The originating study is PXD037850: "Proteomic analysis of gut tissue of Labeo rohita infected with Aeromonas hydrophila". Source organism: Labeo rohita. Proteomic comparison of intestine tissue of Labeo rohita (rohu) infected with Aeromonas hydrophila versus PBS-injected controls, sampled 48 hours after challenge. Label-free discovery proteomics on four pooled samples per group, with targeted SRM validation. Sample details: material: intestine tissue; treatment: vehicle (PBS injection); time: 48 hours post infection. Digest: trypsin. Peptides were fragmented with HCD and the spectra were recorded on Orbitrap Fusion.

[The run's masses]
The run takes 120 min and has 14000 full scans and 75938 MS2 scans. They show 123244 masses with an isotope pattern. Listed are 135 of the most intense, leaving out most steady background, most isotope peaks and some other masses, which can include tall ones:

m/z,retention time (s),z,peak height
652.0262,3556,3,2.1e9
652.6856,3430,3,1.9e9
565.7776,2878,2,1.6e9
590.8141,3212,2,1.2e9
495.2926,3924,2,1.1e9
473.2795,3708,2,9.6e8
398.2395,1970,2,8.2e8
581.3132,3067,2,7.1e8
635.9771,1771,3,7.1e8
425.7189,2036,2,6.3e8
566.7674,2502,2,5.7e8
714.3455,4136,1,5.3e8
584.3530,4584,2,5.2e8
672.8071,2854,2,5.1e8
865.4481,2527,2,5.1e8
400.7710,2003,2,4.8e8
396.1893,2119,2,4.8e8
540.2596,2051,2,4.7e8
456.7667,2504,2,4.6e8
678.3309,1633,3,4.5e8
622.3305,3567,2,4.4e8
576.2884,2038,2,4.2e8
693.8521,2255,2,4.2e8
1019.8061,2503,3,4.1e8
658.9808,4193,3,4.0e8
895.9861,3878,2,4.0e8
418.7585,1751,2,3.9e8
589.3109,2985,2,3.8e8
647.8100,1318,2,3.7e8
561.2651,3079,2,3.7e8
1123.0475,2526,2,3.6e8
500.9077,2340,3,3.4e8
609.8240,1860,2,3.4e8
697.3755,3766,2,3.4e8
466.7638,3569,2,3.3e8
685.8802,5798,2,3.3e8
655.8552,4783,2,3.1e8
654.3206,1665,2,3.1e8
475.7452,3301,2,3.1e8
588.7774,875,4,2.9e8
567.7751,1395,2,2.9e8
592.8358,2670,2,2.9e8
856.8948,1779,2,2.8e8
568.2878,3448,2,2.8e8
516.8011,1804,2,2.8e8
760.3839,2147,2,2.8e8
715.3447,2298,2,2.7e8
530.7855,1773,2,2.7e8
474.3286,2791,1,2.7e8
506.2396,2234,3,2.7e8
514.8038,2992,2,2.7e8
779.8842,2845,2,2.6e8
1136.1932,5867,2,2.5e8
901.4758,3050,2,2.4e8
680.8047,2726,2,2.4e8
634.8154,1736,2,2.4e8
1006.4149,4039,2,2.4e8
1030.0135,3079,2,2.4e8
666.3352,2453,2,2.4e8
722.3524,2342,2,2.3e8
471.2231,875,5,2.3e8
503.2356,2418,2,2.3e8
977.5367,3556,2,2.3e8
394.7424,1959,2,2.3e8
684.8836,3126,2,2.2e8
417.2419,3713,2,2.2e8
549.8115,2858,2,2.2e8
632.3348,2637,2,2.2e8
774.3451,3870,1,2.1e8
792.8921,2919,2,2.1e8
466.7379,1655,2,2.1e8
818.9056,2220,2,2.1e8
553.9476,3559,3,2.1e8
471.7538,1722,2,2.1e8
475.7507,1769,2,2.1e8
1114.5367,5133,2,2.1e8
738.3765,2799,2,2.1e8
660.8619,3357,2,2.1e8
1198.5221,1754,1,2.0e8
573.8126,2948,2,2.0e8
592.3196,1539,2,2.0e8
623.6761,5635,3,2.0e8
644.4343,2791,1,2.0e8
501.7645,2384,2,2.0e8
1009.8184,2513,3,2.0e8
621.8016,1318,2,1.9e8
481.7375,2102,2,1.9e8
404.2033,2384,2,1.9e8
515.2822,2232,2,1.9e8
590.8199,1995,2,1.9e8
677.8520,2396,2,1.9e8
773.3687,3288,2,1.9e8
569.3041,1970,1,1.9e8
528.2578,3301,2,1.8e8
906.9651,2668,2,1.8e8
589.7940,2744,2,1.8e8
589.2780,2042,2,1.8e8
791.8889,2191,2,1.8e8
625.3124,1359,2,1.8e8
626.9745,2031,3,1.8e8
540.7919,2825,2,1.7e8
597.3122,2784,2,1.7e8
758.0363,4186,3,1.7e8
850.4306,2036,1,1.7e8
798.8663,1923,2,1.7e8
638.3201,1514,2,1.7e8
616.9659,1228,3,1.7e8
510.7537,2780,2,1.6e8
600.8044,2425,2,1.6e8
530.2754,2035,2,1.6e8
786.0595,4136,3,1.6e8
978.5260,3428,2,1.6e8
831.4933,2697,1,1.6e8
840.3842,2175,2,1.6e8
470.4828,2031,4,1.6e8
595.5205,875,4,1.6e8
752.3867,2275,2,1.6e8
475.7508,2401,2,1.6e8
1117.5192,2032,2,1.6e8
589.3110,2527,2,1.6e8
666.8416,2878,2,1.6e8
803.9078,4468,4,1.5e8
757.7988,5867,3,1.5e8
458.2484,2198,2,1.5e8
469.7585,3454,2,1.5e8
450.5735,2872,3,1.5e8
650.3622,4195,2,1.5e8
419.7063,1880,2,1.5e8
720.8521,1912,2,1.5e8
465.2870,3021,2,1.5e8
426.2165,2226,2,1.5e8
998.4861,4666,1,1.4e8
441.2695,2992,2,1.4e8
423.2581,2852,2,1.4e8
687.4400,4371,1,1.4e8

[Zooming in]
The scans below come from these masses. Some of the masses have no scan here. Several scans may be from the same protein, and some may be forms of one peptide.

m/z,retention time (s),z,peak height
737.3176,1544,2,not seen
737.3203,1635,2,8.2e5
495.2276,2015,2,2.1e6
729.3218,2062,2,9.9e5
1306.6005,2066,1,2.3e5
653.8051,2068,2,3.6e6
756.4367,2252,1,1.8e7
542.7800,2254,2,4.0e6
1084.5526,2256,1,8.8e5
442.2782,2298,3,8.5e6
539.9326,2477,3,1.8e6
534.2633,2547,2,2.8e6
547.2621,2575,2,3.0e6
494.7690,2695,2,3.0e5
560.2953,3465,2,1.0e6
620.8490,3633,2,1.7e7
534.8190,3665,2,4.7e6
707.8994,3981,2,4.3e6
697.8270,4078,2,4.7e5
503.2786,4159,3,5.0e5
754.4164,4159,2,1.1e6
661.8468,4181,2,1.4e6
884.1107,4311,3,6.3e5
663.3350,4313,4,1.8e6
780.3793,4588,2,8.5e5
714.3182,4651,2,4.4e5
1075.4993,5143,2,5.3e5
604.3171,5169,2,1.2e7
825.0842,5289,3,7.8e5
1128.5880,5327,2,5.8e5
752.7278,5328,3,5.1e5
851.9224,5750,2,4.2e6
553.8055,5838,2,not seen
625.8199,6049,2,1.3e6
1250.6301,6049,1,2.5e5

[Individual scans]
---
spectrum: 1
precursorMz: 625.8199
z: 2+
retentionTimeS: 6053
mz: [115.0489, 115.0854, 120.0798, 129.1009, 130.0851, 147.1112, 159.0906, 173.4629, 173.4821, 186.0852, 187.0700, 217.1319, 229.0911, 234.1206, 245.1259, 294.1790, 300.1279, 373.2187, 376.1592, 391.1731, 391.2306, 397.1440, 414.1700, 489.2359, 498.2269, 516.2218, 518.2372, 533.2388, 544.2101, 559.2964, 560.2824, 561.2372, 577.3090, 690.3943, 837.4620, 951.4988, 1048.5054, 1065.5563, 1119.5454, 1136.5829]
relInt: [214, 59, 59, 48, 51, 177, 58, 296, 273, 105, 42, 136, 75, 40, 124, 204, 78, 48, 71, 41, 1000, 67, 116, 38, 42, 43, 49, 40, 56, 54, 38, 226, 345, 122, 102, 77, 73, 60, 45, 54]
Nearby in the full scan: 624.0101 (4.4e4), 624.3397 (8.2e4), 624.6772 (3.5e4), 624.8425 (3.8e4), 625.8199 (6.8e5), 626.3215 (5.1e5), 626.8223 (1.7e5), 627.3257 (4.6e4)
Top candidate: [+43.0058]-AANNFLWPFK
Confidence: high
Fragment matches:
b(1)	115.0489
immonium F	120.0798
y(1)-18	129.1009
y(1)-17	130.0851
y(1)	147.1112
immonium W	159.0906
b(2)	186.0852
PF-28 internal	217.1319
NN internal	229.0911
PF internal	245.1259
y(2)	294.1790
b(3)	300.1279
y(3)-18	373.2187
NNF internal	376.1592
y(3)	391.2306
b(4)-17	397.1440
b(4)	414.1700
a(5)	533.2388
b(5)-17	544.2101
y(4)-18	559.2964
y(4)-17	560.2824
b(5)	561.2372
y(4)	577.3090
y(5)	690.3943
y(6)	837.4620
y(7)	951.4988
y(8)-17	1048.5054
y(8)	1065.5563
y(9)-17	1119.5454
y(9)	1136.5829

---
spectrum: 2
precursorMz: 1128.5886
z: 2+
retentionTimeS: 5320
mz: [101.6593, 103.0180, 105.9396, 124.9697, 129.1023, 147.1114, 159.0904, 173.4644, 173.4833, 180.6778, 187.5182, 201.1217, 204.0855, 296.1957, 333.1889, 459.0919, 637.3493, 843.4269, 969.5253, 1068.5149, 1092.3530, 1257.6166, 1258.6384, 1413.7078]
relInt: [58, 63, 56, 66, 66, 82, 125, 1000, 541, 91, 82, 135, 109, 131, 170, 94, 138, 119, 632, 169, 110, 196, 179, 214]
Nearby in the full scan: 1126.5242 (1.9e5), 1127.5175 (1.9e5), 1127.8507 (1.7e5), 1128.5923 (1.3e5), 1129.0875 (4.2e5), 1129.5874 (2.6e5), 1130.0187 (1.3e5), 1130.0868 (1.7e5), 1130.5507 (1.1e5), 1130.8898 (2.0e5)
Top candidate: VTIWASNAGVSSNPPTDLIWK
Confidence: high
Fragment matches:
y(1)-18	129.1023
y(1)	147.1114
immonium W	159.0904
b(2)	201.1217
b(3)-18	296.1957
y(2)	333.1889
PPTDLI internal	637.3493
b(8)	843.4269
y(8)	969.5253

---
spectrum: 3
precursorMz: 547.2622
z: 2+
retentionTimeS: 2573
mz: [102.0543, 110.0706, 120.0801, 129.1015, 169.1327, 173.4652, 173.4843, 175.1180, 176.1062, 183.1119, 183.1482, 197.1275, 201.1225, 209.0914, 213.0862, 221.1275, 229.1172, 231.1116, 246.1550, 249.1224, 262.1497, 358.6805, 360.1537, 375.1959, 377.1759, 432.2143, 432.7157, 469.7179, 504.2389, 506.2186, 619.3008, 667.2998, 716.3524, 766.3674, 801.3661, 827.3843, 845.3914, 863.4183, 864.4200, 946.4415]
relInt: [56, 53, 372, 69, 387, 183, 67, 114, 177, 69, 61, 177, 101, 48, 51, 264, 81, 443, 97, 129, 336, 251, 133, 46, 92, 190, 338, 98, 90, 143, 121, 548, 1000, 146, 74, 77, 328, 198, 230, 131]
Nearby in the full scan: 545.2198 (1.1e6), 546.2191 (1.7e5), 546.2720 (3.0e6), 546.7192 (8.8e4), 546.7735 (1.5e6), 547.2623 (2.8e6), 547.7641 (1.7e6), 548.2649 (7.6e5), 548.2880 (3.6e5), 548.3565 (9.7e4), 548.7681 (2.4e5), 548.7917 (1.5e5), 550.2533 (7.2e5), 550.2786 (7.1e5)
Top candidate: FTEPLEDSR
Confidence: very high
Fragment matches:
immonium E	102.0543
immonium F	120.0801
y(1)	175.1180
a(2)	221.1275
b(2)-18	231.1116
b(2)	249.1224
y(2)	262.1497
y(6)(2+)	358.6805
b(3)-18	360.1537
y(3)	377.1759
y(4)	506.2186
y(5)	619.3008
y(6)	716.3524
y(7)-18	827.3843
y(7)	845.3914
y(8)	946.4415
Probable second peptide in the scan: LDPVYEEAR [z=2] - b(2) 229.1172, y(2) 246.1550, y(3) 375.1959, y(4) 504.2389, y(5) 667.2998, y(6) 766.3674, y(7) 863.4183

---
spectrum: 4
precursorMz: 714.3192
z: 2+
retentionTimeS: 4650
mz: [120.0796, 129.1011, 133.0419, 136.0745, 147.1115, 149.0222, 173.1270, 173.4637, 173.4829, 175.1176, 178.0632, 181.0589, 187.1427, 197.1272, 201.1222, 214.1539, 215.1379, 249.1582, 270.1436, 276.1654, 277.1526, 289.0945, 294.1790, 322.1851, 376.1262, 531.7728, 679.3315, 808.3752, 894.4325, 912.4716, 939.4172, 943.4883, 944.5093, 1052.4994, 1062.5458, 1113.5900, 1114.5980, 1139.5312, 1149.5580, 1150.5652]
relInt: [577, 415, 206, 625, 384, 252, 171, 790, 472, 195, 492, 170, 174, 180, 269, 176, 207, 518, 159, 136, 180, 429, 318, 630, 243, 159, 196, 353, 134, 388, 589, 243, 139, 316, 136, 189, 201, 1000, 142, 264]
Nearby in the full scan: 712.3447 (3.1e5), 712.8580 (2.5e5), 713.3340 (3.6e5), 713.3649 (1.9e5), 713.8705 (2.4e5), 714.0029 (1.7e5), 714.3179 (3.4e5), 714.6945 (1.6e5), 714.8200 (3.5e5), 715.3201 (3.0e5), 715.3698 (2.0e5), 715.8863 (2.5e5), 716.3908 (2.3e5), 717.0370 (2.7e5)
Top candidate: C[+57.0215]QSLMEELDFR
Confidence: very high
Fragment matches:
immonium F	120.0796
a(1)	133.0419
y(1)	175.1176
b(2)	289.0945
y(2)	322.1851
b(3)	376.1262
y(5)	679.3315
y(6)	808.3752
y(7)	939.4172
y(8)	1052.4994
y(9)	1139.5312

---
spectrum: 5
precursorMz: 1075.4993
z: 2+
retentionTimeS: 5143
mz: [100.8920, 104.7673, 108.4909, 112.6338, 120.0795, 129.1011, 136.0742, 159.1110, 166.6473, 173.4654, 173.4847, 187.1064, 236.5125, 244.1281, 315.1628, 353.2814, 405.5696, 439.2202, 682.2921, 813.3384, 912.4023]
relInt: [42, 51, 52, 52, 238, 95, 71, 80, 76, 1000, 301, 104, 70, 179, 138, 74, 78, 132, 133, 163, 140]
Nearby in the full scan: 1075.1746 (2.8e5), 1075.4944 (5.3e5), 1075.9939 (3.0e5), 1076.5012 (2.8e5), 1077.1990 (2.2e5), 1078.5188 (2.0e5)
Top candidate: SVGAFFDENGTLVMDQYEK
Confidence: high
Fragment matches:
immonium F	120.0795
y(1)-18	129.1011
immonium Y	136.0742
a(2)	159.1110
b(2)	187.1064
b(3)	244.1281
b(4)	315.1628
y(3)	439.2202
y(5)	682.2921
y(6)	813.3384
y(7)	912.4023

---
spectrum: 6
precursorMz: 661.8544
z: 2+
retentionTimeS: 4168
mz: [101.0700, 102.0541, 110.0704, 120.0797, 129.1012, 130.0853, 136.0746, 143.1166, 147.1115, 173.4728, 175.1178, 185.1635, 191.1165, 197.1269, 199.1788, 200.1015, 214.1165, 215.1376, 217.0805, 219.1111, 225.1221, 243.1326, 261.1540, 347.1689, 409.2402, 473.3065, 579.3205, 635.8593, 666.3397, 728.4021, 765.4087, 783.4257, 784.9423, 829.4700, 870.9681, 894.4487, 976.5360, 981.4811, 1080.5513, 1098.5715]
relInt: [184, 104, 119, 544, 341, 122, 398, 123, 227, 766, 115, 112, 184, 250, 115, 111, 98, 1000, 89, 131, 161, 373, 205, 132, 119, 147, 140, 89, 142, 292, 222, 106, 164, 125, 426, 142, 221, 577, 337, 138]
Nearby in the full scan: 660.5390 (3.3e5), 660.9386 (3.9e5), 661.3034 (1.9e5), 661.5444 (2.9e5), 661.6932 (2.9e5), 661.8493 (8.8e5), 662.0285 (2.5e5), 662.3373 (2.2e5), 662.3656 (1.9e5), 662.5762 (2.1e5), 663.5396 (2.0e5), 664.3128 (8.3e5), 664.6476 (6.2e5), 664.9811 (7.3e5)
Top candidate: FAQFNEILVNK
Confidence: high
Fragment matches:
immonium Q	101.0700
immonium E	102.0541
immonium F	120.0797
y(1)-18	129.1012
y(1)-17	130.0853
y(1)	147.1115
a(2)	191.1165
b(2)	219.1111
y(2)	261.1540
b(3)	347.1689
y(4)	473.3065
y(10)-18(2+)	579.3205
y(7)	829.4700
y(8)	976.5360
Probable second peptide in the scan: EIVSEVEQYVK [z=2] - b(2) 243.1326, y(3) 409.2402, y(5) 666.3397, y(6) 765.4087, y(7) 894.4487, y(8) 981.4811, y(9) 1080.5513

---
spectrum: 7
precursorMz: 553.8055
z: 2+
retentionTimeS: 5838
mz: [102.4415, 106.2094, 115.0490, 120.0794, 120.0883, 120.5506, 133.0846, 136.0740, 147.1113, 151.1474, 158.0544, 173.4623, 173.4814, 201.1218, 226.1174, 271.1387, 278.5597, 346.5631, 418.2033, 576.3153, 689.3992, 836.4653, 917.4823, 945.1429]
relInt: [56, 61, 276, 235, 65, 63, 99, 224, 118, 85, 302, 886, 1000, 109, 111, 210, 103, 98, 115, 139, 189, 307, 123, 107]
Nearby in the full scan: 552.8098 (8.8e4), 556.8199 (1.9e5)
Top candidate: [+43.0058]-NIFLVAMQK
Confidence: high
Fragment matches:
immonium F	120.0794
y(1)	147.1113
b(1)	158.0544
b(2)	271.1387
b(3)	418.2033
y(5)	576.3153
y(6)	689.3992
y(7)	836.4653

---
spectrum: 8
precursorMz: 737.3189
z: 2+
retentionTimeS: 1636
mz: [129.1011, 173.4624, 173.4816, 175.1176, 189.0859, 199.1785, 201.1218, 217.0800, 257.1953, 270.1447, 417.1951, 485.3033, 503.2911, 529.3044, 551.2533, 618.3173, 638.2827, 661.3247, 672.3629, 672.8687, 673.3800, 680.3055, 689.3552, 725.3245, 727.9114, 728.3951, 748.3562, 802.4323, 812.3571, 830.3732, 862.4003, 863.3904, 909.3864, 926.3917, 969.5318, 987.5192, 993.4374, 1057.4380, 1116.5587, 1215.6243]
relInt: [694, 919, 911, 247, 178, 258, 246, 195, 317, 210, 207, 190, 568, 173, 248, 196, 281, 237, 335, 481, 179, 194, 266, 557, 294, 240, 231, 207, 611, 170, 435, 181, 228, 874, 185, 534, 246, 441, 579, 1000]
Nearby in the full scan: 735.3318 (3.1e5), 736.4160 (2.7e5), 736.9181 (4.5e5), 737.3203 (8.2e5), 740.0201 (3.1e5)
Top candidate: LSSEMNSSSASM[+15.9949]AR
Confidence: very high
Fragment matches:
y(1)	175.1176
b(2)	201.1218
b(3)-18	270.1447
b(4)	417.1951
y(5)	551.2533
y(6)	638.2827
y(7)-64	661.3247
y(7)	725.3245
y(8)-64	748.3562
y(8)	812.3571
y(9)-64	862.4003
y(9)-17	909.3864
y(9)	926.3917
y(10)-64	993.4374
y(10)	1057.4380
Probable second peptide in the scan: KKVEGQLADLQSR [z=2] - b(2) 257.1953, b(4) 485.3033, y(4) 503.2911, y(5) 618.3173, y(6) 689.3552, y(7) 802.4323, b(9) 969.5318, y(9) 987.5192, y(10) 1116.5587, y(11) 1215.6243

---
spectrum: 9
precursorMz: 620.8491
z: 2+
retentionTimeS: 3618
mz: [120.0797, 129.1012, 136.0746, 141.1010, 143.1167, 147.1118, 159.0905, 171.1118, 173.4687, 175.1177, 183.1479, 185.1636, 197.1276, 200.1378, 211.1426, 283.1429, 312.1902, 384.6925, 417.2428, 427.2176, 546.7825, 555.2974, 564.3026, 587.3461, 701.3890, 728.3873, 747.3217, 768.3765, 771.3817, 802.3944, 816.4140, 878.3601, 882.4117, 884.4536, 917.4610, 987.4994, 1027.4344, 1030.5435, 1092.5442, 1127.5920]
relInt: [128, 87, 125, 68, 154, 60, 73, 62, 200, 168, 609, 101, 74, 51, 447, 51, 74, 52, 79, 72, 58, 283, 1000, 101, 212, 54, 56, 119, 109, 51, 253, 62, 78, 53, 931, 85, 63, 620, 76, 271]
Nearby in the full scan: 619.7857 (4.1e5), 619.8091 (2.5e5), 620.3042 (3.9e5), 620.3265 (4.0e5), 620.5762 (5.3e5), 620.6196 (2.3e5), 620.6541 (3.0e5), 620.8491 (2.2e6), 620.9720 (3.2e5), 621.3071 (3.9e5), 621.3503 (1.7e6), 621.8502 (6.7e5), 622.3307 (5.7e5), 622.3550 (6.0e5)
Top candidate: IPLTDNGLIER
Confidence: very high
Fragment matches:
GL-28 internal	143.1167
GL internal	171.1118
y(1)	175.1177
a(2)	183.1479
b(2)	211.1426
PLT internal	312.1902
y(3)	417.2428
PLTD internal	427.2176
y(10)-18(2+)	555.2974
y(10)(2+)	564.3026
y(5)	587.3461
y(6)	701.3890
y(7)	816.4140
y(8)	917.4610
y(9)	1030.5435
y(10)	1127.5920

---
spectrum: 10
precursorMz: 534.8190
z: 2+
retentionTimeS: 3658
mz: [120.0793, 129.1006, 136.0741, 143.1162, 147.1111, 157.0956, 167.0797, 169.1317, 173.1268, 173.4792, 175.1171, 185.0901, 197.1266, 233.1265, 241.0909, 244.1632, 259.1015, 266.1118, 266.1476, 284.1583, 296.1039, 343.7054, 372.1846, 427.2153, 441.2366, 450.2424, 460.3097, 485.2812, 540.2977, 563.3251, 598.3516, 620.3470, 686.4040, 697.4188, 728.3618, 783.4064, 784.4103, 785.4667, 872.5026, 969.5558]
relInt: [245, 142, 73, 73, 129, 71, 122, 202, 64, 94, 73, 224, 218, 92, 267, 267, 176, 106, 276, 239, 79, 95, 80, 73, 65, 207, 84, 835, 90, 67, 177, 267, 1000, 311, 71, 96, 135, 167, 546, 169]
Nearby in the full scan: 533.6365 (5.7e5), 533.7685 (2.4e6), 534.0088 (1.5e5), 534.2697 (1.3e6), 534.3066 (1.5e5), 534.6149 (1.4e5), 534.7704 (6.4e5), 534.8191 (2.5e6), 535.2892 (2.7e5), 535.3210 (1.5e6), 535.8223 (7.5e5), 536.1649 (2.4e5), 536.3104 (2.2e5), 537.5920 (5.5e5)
Top candidate: VPSVPESLLK
Confidence: very high
Fragment matches:
y(1)-18	129.1006
y(1)	147.1111
PS-28 internal	157.0956
PS-18 internal	167.0797
a(2)	169.1317
PS internal	185.0901
b(2)	197.1266
b(3)-18	266.1476
b(3)	284.1583
y(6)(2+)	343.7054
PESL internal	427.2153
y(4)	460.3097
y(9)(2+)	485.2812
PESLL internal	540.2977
y(6)	686.4040
y(7)	785.4667
y(8)	872.5026
y(9)	969.5558

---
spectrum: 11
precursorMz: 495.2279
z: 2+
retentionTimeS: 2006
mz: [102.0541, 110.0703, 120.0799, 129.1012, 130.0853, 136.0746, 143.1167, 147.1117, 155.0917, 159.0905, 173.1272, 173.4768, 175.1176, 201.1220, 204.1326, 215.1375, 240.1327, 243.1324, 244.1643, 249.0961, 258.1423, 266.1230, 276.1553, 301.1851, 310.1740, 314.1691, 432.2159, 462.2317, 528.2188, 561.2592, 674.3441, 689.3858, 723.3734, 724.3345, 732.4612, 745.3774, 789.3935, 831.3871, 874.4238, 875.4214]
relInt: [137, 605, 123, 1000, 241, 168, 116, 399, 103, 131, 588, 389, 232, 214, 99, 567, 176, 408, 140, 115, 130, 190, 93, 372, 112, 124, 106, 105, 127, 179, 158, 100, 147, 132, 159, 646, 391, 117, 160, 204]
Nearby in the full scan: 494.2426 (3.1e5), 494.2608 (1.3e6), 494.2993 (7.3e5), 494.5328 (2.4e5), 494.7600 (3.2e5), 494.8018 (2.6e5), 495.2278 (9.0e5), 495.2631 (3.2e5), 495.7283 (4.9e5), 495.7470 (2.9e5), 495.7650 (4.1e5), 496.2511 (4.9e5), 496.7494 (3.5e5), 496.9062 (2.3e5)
Top candidate: HQFDWEK
Confidence: very high
Fragment matches:
immonium E	102.0541
immonium H	110.0703
immonium F	120.0799
y(1)-18	129.1012
y(1)-17	130.0853
y(1)	147.1117
immonium W	159.0905
b(2)-17	249.0961
y(2)-18	258.1423
b(2)	266.1230
y(2)	276.1553
y(3)	462.2317
b(4)	528.2188
y(5)	724.3345
Probable second peptide in the scan: LEALEQER [z=2] - y(1) 175.1176, b(2) 243.1324, b(3) 314.1691, y(3) 432.2159, y(4) 561.2592, y(5) 674.3441, y(6) 745.3774, y(7) 874.4238

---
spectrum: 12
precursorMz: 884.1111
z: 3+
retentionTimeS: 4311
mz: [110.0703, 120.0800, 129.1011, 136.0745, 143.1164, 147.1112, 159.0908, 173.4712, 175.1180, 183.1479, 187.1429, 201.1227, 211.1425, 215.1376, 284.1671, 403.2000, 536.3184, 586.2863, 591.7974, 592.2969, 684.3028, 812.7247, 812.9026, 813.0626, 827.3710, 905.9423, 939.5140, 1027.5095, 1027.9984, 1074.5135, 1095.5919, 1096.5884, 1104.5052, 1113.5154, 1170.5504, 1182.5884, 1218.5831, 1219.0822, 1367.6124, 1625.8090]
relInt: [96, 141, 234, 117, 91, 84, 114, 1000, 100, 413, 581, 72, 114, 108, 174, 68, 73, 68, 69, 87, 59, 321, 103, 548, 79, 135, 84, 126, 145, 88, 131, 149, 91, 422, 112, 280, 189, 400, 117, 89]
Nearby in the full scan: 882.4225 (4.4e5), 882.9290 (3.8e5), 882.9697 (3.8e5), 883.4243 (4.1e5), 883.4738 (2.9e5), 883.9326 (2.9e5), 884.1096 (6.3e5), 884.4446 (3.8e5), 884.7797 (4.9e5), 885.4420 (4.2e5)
Top candidate: TIPIGDGWWGAGEKPLTEDETIHK
Confidence: high
Fragment matches:
immonium H	110.0703
y(1)-18	129.1011
y(1)	147.1112
immonium W	159.0908
a(2)	187.1429
b(2)	215.1376
y(2)	284.1671
y(10)(2+)	591.7974
y(10)(2+)+i	592.2969
y(22)(3+)	812.7247
y(15)(2+)	812.9026
y(22)(3+)+i	813.0626
y(16)(2+)	905.9423
y(20)-18(2+)	1104.5052
y(20)(2+)	1113.5154
y(10)	1182.5884
y(22)(2+)	1218.5831
y(22)(2+)+i	1219.0822

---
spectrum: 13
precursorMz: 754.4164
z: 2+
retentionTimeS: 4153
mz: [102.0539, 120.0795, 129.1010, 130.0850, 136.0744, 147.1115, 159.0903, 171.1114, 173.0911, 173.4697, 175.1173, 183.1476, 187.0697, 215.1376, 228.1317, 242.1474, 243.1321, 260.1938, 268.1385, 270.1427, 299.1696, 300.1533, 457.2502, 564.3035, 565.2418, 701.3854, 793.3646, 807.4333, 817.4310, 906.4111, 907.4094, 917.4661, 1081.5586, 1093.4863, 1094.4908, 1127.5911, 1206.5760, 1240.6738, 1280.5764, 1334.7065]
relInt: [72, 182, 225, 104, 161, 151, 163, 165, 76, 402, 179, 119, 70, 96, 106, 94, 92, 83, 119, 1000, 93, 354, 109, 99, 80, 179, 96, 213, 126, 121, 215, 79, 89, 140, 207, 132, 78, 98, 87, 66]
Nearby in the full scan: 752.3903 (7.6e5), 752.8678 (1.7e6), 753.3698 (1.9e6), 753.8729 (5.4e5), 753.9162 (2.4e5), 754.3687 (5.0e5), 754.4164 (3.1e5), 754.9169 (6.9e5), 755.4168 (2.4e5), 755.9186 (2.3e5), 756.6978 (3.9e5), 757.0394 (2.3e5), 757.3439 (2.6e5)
Compared with scan 9, the neutral mass is about 267.13 Da heavier. Shared peaks include that scan's y(1), y(6), y(8), y(10) and y(10)(2+).
Top candidate: [-17.0265]-QRIPLTDNGLIER
Confidence: high
Fragment matches:
immonium E	102.0539
y(1)	175.1173
b(2)	268.1385
y(10)(2+)	564.3035
y(6)	701.3854
b(7)	807.4333
y(8)	917.4661
y(10)	1127.5911
y(11)	1240.6738

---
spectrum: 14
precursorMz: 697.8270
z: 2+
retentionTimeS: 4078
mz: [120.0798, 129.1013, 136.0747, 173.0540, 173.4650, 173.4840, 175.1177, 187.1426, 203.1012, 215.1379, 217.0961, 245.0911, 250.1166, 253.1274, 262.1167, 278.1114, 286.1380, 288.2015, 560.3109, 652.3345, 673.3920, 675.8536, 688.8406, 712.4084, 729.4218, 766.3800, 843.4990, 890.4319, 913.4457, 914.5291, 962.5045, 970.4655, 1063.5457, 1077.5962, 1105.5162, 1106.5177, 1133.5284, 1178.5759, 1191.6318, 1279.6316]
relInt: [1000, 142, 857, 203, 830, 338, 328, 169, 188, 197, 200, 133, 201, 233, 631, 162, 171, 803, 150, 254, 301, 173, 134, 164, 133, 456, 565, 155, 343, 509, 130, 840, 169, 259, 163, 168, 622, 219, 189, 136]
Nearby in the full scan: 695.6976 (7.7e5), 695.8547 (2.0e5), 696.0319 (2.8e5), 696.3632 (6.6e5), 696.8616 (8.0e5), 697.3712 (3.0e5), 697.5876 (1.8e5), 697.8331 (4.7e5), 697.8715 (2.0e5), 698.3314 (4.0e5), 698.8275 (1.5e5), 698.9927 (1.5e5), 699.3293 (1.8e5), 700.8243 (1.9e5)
Top candidate: FNYGFNSNYLR
Confidence: very high
Fragment matches:
immonium F	120.0798
immonium Y	136.0747
y(1)	175.1177
b(2)-17	245.0911
NY-28 internal	250.1166
b(2)	262.1167
NY internal	278.1114
y(2)	288.2015
y(5)	652.3345
y(6)	766.3800
y(7)	913.4457
y(8)	970.4655
y(9)	1133.5284

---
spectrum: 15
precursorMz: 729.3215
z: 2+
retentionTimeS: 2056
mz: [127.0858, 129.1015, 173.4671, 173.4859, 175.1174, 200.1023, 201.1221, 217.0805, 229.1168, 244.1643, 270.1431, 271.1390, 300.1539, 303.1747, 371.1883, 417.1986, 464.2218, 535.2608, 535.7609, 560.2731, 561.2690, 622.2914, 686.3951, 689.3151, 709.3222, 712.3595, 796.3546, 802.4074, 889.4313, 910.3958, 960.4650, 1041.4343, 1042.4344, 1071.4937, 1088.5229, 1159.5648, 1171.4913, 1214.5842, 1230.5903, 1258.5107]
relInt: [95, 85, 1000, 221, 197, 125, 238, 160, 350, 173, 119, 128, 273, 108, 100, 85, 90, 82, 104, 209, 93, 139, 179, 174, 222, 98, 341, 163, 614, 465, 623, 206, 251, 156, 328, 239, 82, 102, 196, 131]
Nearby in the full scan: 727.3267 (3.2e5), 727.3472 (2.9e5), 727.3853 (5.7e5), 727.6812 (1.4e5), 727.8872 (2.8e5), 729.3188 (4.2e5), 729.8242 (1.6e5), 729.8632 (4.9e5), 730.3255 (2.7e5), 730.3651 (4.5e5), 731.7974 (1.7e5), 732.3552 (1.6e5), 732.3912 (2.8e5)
Relative to scan 8, this peptide measures about 15.99 Da lighter. Recurring here: that scan's b(2), b(4) and y(1). Moved by the same mass: scan 8's y(5) to 535.2608, y(6) to 622.2914, y(7) to 709.3222, y(8) to 796.3546, y(9) to 910.3958.
Top candidate: LSSEMNSSSASMAR
Confidence: very high
Fragment matches:
y(1)	175.1174
b(2)	201.1221
b(3)-18	270.1431
b(4)	417.1986
y(4)	464.2218
y(5)	535.2608
y(6)	622.2914
y(7)	709.3222
y(8)	796.3546
y(9)	910.3958
y(10)	1041.4343
y(10)+i	1042.4344
Probable second peptide in the scan: VEAAQASLEQEQR [z=2] - b(2) 229.1168, b(3) 300.1539, y(2) 303.1747, b(4) 371.1883, y(4) 560.2731, y(5) 689.3151, y(7) 889.4313, y(8) 960.4650, y(9) 1088.5229, y(10) 1159.5648, y(11) 1230.5903

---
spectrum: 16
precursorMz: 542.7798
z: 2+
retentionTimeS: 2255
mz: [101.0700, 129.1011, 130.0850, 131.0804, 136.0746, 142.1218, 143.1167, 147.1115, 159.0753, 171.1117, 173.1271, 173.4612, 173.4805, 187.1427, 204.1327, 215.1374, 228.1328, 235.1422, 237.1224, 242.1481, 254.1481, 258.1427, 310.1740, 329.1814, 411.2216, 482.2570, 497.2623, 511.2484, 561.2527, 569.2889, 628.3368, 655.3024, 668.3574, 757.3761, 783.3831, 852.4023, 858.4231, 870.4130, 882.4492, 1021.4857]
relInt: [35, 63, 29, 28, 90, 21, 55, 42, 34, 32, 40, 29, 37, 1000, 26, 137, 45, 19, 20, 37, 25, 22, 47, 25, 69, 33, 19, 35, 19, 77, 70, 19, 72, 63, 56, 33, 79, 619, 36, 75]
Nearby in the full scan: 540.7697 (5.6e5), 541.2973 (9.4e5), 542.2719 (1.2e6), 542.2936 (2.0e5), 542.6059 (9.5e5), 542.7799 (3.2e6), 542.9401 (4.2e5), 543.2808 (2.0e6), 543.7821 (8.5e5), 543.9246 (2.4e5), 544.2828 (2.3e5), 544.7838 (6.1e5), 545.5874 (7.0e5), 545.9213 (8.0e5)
Top candidate: TISDVSATYK
Confidence: very high
Fragment matches:
y(1)-18	129.1011
y(1)-17	130.0850
SA-28 internal	131.0804
immonium Y	136.0746
y(1)	147.1115
SA internal	159.0753
a(2)	187.1427
b(2)	215.1374
VSA internal	258.1427
y(2)	310.1740
y(3)	411.2216
y(4)	482.2570
y(5)	569.2889
y(6)	668.3574
y(7)	783.3831
y(8)-18	852.4023
y(8)	870.4130

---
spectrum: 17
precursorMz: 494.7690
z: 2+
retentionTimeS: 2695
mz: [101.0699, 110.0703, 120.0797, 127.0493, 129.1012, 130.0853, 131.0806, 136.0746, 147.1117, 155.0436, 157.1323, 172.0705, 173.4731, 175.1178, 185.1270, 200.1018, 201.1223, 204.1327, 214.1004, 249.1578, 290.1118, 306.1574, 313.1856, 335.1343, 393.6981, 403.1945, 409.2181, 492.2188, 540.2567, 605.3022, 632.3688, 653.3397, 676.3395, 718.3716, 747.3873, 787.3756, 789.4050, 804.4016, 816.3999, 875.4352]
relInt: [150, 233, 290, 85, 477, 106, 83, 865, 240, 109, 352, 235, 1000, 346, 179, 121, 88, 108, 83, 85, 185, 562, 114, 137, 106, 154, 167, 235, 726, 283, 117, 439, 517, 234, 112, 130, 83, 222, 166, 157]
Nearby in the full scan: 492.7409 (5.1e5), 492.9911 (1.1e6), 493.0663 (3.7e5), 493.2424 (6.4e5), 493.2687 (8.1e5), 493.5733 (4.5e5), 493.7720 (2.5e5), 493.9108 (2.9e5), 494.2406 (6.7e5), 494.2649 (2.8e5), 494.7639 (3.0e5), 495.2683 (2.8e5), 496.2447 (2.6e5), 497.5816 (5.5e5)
Top candidate: LAQALADMR
Confidence: high
Fragment matches:
immonium Q	101.0699
a(2)	157.1323
y(1)	175.1178
b(2)	185.1270
y(2)	306.1574
b(3)	313.1856
y(7)-18(2+)	393.6981
y(4)	492.2188
y(5)	605.3022
y(6)	676.3395
y(7)-17	787.3756
y(7)	804.4016
y(8)	875.4352

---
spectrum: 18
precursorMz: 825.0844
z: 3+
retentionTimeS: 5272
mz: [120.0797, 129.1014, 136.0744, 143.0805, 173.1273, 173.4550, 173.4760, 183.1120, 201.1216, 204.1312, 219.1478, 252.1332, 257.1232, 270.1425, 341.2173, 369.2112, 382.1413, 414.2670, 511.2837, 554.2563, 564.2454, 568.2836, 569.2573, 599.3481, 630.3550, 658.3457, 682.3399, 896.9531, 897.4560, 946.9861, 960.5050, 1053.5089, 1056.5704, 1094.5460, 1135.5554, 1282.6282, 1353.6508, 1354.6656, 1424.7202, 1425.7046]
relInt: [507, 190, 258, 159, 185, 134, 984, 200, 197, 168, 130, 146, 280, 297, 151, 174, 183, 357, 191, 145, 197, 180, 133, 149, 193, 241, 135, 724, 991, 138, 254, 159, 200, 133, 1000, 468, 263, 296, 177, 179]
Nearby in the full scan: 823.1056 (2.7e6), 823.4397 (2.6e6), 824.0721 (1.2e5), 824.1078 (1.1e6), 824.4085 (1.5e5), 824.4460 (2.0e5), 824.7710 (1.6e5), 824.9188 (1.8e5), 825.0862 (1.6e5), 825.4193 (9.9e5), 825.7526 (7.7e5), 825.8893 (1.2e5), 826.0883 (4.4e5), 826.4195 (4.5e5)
Top candidate: VTSMYVPTGLAAFPNELLHC[+57.0215]PR
Confidence: high
Fragment matches:
immonium F	120.0797
immonium Y	136.0744
AA internal	143.0805
a(2)	173.1273
b(2)-18	183.1120
b(2)	201.1216
b(3)-18	270.1425
PTGL internal	369.2112
SMY internal	382.1413
PTGLAA internal	511.2837
b(5)-18	564.2454
y(9)(2+)	568.2836
y(4)	569.2573
y(5)	682.3399
y(16)(2+)	896.9531
y(16)(2+)+i	897.4560
y(9)	1135.5554
y(10)	1282.6282
y(11)	1353.6508
y(11)+i	1354.6656

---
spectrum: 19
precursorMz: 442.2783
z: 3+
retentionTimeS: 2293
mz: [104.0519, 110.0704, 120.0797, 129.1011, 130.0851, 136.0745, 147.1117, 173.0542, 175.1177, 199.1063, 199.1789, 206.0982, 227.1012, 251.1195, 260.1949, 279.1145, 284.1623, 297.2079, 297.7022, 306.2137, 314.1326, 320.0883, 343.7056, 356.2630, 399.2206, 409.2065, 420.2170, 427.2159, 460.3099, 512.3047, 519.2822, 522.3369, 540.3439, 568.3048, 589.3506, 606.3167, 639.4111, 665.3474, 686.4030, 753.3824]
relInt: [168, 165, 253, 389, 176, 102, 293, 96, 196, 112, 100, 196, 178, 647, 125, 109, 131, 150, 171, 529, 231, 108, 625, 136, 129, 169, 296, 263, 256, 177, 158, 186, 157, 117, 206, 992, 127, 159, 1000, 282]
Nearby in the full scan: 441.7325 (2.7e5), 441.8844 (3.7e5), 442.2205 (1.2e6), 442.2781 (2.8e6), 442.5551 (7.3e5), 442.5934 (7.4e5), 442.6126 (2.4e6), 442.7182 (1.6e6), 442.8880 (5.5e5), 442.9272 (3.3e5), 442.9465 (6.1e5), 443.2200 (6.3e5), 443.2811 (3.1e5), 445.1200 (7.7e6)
Compared with scan 10, the neutral mass is about 256.19 Da heavier. The peaks in common include scan 10's y(1), y(4), y(6) and y(6)(2+). Shifted by that mass: scan 10's b(3) to 540.3439 (b(5) here).
Top candidate: KKVPSVPESLLK
Confidence: very high
Fragment matches:
b(2)(2+)	129.1011
y(1)-17	130.0851
y(1)	147.1117
y(2)	260.1949
PES internal	314.1326
y(6)(2+)	343.7056
b(3)	356.2630
PESL internal	427.2159
y(4)	460.3099
b(5)-18	522.3369
b(5)	540.3439
y(5)	589.3506
b(6)	639.4111
y(6)	686.4030
Probable second peptide in the scan: MFSVASSR [z=2] - y(1) 175.1177, b(2) 279.1145, y(4) 420.2170, y(5) 519.2822, y(6) 606.3167, y(7) 753.3824

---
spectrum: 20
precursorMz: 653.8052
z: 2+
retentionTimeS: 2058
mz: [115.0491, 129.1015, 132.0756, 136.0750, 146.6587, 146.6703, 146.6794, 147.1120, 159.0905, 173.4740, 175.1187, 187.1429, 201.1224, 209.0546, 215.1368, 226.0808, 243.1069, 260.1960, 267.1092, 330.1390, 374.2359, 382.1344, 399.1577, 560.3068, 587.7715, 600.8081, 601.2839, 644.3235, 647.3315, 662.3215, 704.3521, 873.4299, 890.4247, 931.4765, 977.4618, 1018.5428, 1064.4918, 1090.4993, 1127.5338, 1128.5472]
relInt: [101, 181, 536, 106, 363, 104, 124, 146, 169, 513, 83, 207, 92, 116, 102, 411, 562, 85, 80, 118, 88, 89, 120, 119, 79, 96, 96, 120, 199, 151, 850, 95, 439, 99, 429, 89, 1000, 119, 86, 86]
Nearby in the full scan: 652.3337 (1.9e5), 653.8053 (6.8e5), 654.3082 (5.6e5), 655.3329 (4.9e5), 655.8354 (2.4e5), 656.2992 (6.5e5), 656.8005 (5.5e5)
Top candidate: NQSSWGSGENIK
Confidence: very high
Fragment matches:
y(1)-18	129.1015
y(1)	147.1120
immonium W	159.0905
b(2)-17	226.0808
b(2)	243.1069
y(2)	260.1960
b(3)	330.1390
y(3)	374.2359
b(4)-18	399.1577
y(11)-18(2+)	587.7715
y(6)	647.3315
y(7)	704.3521
y(8)	890.4247
y(9)	977.4618
y(10)	1064.4918

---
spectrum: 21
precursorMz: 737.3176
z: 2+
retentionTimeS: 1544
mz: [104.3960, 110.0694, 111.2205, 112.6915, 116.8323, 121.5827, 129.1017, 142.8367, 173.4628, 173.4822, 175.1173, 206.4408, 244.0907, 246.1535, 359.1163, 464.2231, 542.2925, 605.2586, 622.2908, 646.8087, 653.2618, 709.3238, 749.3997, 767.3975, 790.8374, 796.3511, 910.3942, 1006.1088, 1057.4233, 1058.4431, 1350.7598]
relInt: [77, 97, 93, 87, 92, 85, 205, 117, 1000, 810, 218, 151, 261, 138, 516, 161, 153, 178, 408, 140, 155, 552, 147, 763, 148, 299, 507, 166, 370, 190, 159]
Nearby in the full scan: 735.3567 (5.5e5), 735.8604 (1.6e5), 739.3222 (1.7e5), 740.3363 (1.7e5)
Relative to scan 15, the neutral mass is about 15.99 Da heavier. Shared peaks include scan 15's y(1), y(4), y(6), y(7), y(8) and y(9). Shifted by that mass: that scan's y(10) to 1057.4233.
Top candidate: LSSEM[+15.9949]NSSSASMAR
Confidence: very high
Fragment matches:
y(1)	175.1173
y(2)	246.1535
y(4)	464.2231
y(6)-17	605.2586
y(6)	622.2908
y(7)	709.3238
y(8)	796.3511
y(9)	910.3942
y(10)	1057.4233

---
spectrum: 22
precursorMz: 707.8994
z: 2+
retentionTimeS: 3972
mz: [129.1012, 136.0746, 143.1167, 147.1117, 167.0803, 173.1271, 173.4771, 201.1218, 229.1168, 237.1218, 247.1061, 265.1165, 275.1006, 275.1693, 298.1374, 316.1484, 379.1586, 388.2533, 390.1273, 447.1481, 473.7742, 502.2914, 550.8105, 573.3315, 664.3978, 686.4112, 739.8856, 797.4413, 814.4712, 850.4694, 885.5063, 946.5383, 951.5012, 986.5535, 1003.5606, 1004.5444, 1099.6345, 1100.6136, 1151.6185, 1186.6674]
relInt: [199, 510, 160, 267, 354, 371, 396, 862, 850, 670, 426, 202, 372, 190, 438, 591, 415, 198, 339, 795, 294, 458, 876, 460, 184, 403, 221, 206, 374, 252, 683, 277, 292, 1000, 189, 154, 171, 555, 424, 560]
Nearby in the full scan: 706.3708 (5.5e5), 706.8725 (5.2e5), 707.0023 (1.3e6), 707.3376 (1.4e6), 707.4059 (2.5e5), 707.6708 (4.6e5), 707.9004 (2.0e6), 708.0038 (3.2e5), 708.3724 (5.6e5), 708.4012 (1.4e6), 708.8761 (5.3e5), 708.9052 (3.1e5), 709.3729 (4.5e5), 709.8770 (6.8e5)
Top candidate: VESLTAQLANLQK
Confidence: very high
Fragment matches:
y(1)-18	129.1012
y(1)	147.1117
a(2)	201.1218
b(2)	229.1168
y(2)	275.1693
b(3)-18	298.1374
b(3)	316.1484
y(3)	388.2533
y(4)	502.2914
y(5)	573.3315
y(6)	686.4112
y(7)-17	797.4413
y(7)	814.4712
y(8)	885.5063
y(9)	986.5535
y(10)	1099.6345
y(11)	1186.6674

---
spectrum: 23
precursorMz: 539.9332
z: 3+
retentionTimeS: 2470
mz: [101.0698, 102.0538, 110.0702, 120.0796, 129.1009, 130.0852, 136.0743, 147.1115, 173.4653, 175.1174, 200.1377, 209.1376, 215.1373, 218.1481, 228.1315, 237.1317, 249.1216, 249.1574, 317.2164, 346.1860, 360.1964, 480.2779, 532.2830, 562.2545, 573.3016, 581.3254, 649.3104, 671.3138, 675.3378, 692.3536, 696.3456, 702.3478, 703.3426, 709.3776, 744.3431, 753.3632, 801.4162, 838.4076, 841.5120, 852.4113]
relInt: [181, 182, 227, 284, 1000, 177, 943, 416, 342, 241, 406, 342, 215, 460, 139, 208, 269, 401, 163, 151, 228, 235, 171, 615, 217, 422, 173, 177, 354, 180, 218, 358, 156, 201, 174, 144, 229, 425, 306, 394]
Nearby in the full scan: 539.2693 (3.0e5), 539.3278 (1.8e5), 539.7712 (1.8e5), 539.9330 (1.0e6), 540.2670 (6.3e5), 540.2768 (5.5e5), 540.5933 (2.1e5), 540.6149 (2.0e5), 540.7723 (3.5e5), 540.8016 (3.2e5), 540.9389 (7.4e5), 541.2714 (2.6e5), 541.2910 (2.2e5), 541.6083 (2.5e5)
Top candidate: LYKDEMEQTYVAK
Confidence: very high
Fragment matches:
immonium Q	101.0698
immonium E	102.0538
y(1)-18	129.1009
y(1)-17	130.0852
immonium Y	136.0743
y(1)	147.1115
y(2)-18	200.1377
y(2)	218.1481
a(2)	249.1574
y(3)	317.2164
y(6)-18(2+)	346.1860
y(4)	480.2779
y(5)	581.3254
b(5)	649.3104
y(11)(2+)	671.3138
y(6)-17	692.3536
y(6)	709.3776
y(12)-17(2+)	744.3431
Probable second peptide in the scan: EFVENVANR [z=2] - y(1) 175.1174, y(3) 360.1964, y(5) 573.3016, y(6) 702.3478, y(7) 801.4162

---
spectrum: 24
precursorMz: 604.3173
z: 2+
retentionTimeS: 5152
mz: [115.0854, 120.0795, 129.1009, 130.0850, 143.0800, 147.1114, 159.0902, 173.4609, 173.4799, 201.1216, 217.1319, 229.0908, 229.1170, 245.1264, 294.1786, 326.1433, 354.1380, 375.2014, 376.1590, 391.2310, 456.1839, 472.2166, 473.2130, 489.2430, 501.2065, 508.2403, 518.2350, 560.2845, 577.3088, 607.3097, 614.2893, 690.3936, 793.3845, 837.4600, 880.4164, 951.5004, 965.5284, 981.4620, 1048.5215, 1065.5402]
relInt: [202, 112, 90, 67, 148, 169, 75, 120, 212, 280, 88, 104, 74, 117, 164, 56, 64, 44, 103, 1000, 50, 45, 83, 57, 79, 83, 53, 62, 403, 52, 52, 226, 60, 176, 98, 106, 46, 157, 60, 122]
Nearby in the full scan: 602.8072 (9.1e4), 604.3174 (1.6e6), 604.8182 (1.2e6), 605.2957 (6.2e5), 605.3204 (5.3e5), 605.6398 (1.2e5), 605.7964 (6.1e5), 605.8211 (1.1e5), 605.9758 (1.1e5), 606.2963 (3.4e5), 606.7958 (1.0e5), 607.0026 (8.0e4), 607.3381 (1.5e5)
Relative to scan 1, this peptide measures about 43.01 Da lighter. The peaks in common include scan 1's y(1), y(2), y(3), y(4), y(5), y(6), y(7) and y(8). Shifted by that mass: scan 1's b(2) to 143.0800, b(5) to 518.2350.
Top candidate: AANNFLWPFK
Confidence: very high
Fragment matches:
a(2)	115.0854
immonium F	120.0795
y(1)-18	129.1009
y(1)-17	130.0850
b(2)	143.0800
y(1)	147.1114
immonium W	159.0902
PF-28 internal	217.1319
NN internal	229.0908
PF internal	245.1264
y(2)	294.1786
b(4)-17	354.1380
NFL internal	375.2014
NNF internal	376.1590
y(3)	391.2310
NNFL internal	489.2430
b(5)-17	501.2065
b(5)	518.2350
y(4)-17	560.2845
y(4)	577.3088
b(6)-17	614.2893
y(5)	690.3936
y(6)	837.4600
y(7)	951.5004
y(8)-17	1048.5215
y(8)	1065.5402
Probable second peptide in the scan: DLTSWVTEMK [z=2] - b(2) 229.1170, y(4) 508.2403, y(5) 607.3097, y(6) 793.3845, y(7) 880.4164, y(8) 981.4620

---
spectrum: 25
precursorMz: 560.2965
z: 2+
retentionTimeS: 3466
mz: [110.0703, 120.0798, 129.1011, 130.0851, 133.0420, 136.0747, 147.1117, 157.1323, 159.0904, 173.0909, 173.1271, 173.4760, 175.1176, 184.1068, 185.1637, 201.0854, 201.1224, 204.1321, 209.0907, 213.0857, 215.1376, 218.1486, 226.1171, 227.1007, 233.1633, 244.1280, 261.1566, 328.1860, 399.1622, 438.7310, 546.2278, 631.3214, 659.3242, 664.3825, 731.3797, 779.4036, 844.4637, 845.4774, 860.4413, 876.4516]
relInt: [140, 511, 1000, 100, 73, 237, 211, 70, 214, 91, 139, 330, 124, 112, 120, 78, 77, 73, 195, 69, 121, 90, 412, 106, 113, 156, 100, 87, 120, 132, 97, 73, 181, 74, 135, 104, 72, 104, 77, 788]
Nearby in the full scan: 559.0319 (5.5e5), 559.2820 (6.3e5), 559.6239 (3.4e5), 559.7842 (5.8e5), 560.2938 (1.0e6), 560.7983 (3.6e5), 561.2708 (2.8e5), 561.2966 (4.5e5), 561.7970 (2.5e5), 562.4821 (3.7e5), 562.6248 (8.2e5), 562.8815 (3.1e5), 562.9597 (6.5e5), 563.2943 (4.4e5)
Top candidate: DKPDWFLAK
Confidence: very high
Fragment matches:
immonium F	120.0798
y(1)-18	129.1011
y(1)-17	130.0851
y(1)	147.1117
immonium W	159.0904
y(2)-17	201.1224
PD internal	213.0857
y(2)	218.1486
b(2)-18	226.1171
b(2)-17	227.1007
FL-28 internal	233.1633
b(2)	244.1280
FL internal	261.1566
PDW internal	399.1622
y(7)(2+)	438.7310
PDWF internal	546.2278
y(5)	664.3825
y(6)	779.4036
y(7)	876.4516

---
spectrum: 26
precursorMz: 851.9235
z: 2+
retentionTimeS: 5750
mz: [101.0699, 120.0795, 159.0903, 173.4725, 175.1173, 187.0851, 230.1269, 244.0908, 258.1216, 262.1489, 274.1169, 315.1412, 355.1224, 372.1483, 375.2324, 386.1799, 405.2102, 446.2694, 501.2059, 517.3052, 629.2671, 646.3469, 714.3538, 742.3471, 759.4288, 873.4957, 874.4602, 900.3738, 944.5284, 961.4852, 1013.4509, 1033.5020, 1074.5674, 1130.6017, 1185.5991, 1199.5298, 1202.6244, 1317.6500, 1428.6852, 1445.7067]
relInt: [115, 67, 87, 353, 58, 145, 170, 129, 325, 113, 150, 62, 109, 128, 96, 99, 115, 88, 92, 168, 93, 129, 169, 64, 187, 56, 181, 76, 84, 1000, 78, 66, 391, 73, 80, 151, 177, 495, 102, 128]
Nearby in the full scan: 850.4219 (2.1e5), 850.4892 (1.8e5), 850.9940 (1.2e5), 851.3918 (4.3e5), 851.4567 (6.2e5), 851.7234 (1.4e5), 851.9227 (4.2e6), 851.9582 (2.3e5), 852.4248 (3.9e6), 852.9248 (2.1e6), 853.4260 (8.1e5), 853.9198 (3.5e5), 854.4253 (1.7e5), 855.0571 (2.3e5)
Top candidate: AWQDQISDLEAALSR
Confidence: very high
Fragment matches:
immonium Q	101.0699
immonium W	159.0903
y(1)	175.1173
a(2)	230.1269
QD internal	244.0908
b(2)	258.1216
y(2)	262.1489
WQ internal	315.1412
QDQ internal	372.1483
y(3)	375.2324
b(3)	386.1799
y(4)	446.2694
b(4)	501.2059
y(5)	517.3052
b(5)	629.2671
y(6)	646.3469
y(13)-18(2+)	714.3538
b(6)	742.3471
y(7)	759.4288
y(8)	874.4602
y(9)	961.4852
y(10)	1074.5674
y(11)-17	1185.5991
y(11)	1202.6244
y(12)	1317.6500
y(13)-17	1428.6852
y(13)	1445.7067

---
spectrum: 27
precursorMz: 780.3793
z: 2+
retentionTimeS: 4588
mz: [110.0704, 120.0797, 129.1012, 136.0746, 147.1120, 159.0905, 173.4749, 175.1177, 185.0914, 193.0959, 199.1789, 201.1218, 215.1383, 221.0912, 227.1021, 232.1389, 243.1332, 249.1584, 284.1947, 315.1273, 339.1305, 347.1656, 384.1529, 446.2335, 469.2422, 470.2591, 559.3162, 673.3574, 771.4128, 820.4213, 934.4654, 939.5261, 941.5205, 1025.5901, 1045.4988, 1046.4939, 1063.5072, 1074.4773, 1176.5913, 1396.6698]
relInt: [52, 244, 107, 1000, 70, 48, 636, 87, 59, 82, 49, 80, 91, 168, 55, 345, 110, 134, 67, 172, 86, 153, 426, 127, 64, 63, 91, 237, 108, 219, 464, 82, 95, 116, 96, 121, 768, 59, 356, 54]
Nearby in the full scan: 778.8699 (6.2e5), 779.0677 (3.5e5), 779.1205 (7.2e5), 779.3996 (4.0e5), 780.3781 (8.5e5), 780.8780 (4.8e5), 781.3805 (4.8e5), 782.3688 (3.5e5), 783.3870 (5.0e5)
Top candidate: YGYIENFNLVDGR
Confidence: very high
Fragment matches:
immonium F	120.0797
immonium Y	136.0746
y(1)	175.1177
a(2)	193.0959
IE-28 internal	215.1383
b(2)	221.0912
y(2)	232.1389
IE internal	243.1332
y(3)	347.1656
b(3)	384.1529
y(4)	446.2335
y(5)	559.3162
y(6)	673.3574
y(7)	820.4213
y(8)	934.4654
y(9)-18	1045.4988
y(9)-18+i	1046.4939
y(9)	1063.5072
y(10)	1176.5913
y(12)	1396.6698

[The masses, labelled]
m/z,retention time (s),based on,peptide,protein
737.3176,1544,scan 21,LSSEM[+15.9949]NSSSASMAR,Lamin-B1 (A0A498LZD2)
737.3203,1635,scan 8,LSSEMNSSSASM[+15.9949]AR,Lamin-B1 (A0A498LZD2)
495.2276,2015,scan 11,HQFDWEK,Epoxide hydrolase (A0A498LYU7)
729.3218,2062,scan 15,LSSEMNSSSASMAR,Lamin-B1 (A0A498LZD2)
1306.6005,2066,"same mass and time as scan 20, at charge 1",NQSSWGSGENIK,Lamin-B1 (A0A498LZD2)
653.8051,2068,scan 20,NQSSWGSGENIK,Lamin-B1 (A0A498LZD2)
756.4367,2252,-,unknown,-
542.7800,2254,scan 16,TISDVSATYK,Lamin-B1 (A0A498LZD2)
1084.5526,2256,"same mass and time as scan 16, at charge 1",TISDVSATYK,Lamin-B1 (A0A498LZD2)
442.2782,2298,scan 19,KKVPSVPESLLK,Large ribosomal subunit protein uL30 (A0A498LJU3)
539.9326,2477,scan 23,LYKDEMEQTYVAK,Lamin-B1 (A0A498LZD2)
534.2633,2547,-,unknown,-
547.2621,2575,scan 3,FTEPLEDSR,Epoxide hydrolase (A0A498LYU7)
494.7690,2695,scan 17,LAQALADMR,Lamin-B1 (A0A498LZD2)
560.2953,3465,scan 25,DKPDWFLAK,Inhibitor of nuclear factor kappa-B kinase subunit alpha (A0A498NDH5)
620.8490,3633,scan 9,IPLTDNGLIER,Large ribosomal subunit protein uL30 (A0A498LJU3)
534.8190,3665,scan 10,VPSVPESLLK,Large ribosomal subunit protein uL30 (A0A498LJU3)
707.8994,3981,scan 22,VESLTAQLANLQK,Lamin-B1 (A0A498LZD2)
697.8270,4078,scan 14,FNYGFNSNYLR,Epoxide hydrolase (A0A498LYU7)
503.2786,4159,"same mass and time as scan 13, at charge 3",[-17.0265]-QRIPLTDNGLIER,Large ribosomal subunit protein uL30 (A0A498LJU3)
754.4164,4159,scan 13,[-17.0265]-QRIPLTDNGLIER,Large ribosomal subunit protein uL30 (A0A498LJU3)
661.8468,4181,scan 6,FAQFNEILVNK,Inhibitor of nuclear factor kappa-B kinase subunit alpha (A0A498NDH5)
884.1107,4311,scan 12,TIPIGDGWWGAGEKPLTEDETIHK,Epoxide hydrolase (A0A498LYU7)
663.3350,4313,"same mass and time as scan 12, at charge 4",TIPIGDGWWGAGEKPLTEDETIHK,Epoxide hydrolase (A0A498LYU7)
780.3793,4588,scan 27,YGYIENFNLVDGR,Signal peptidase complex subunit 2 (A0ABQ8M130)
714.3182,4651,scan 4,C[+57.0215]QSLMEELDFR,Lamin-B1 (A0A498LZD2)
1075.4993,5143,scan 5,SVGAFFDENGTLVMDQYEK,Signal peptidase complex subunit 2 (A0ABQ8M130)
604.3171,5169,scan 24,AANNFLWPFK,Large ribosomal subunit protein uL30 (A0A498LJU3)
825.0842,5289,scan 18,VTSMYVPTGLAAFPNELLHC[+57.0215]PR,Epoxide hydrolase (A0A498LYU7)
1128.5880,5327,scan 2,VTIWASNAGVSSNPPTDLIWK,Lamin-B1 (A0A498LZD2)
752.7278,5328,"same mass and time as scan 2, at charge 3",VTIWASNAGVSSNPPTDLIWK,Lamin-B1 (A0A498LZD2)
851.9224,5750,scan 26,AWQDQISDLEAALSR,Lamin-B1 (A0A498LZD2)
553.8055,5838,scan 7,[+43.0058]-NIFLVAMQK,Signal peptidase complex subunit 2 (A0ABQ8M130)
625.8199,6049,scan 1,[+43.0058]-AANNFLWPFK,Large ribosomal subunit protein uL30 (A0A498LJU3)
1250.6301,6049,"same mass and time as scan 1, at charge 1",[+43.0058]-AANNFLWPFK,Large ribosomal subunit protein uL30 (A0A498LJU3)

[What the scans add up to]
- Scans 1, 9, 10, 13, 19 and 24: 5 peptides of Large ribosomal subunit protein uL30 (ROHU_033250, A0A498LJU3). These scans cover residues 7-18, 163-175 and 201-210 of its 246 residues.
- Scans 2, 4, 8, 15, 16, 17, 20, 21, 22, 23 and 26: 9 peptides of Lamin-B1 (ROHU_009339, A0A498LZD2). These scans cover residues 200-210, 244-252, 261-273, 279-292, 302-314, 318-332, 476-485 and 498-530 of its 552 residues.
- Scans 3, 11, 12, 14 and 18: 5 peptides of Epoxide hydrolase (ROHU_030645, A0A498LYU7). These scans cover residues 51-74, 96-115, 123-129 and 231-252 of its 442 residues.
- Scans 5, 7 and 27: 3 peptides of Signal peptidase complex subunit 2 (H4Q32_012720, A0ABQ8M130). These scans cover residues 664-676, 730-738 and 784-802 of its 818 residues.
- Scans 6 and 25: 2 peptides of Inhibitor of nuclear factor kappa-B kinase subunit alpha (ROHU_002324, A0A498NDH5). These scans cover residues 867-877 and 1002-1010 of its 1174 residues.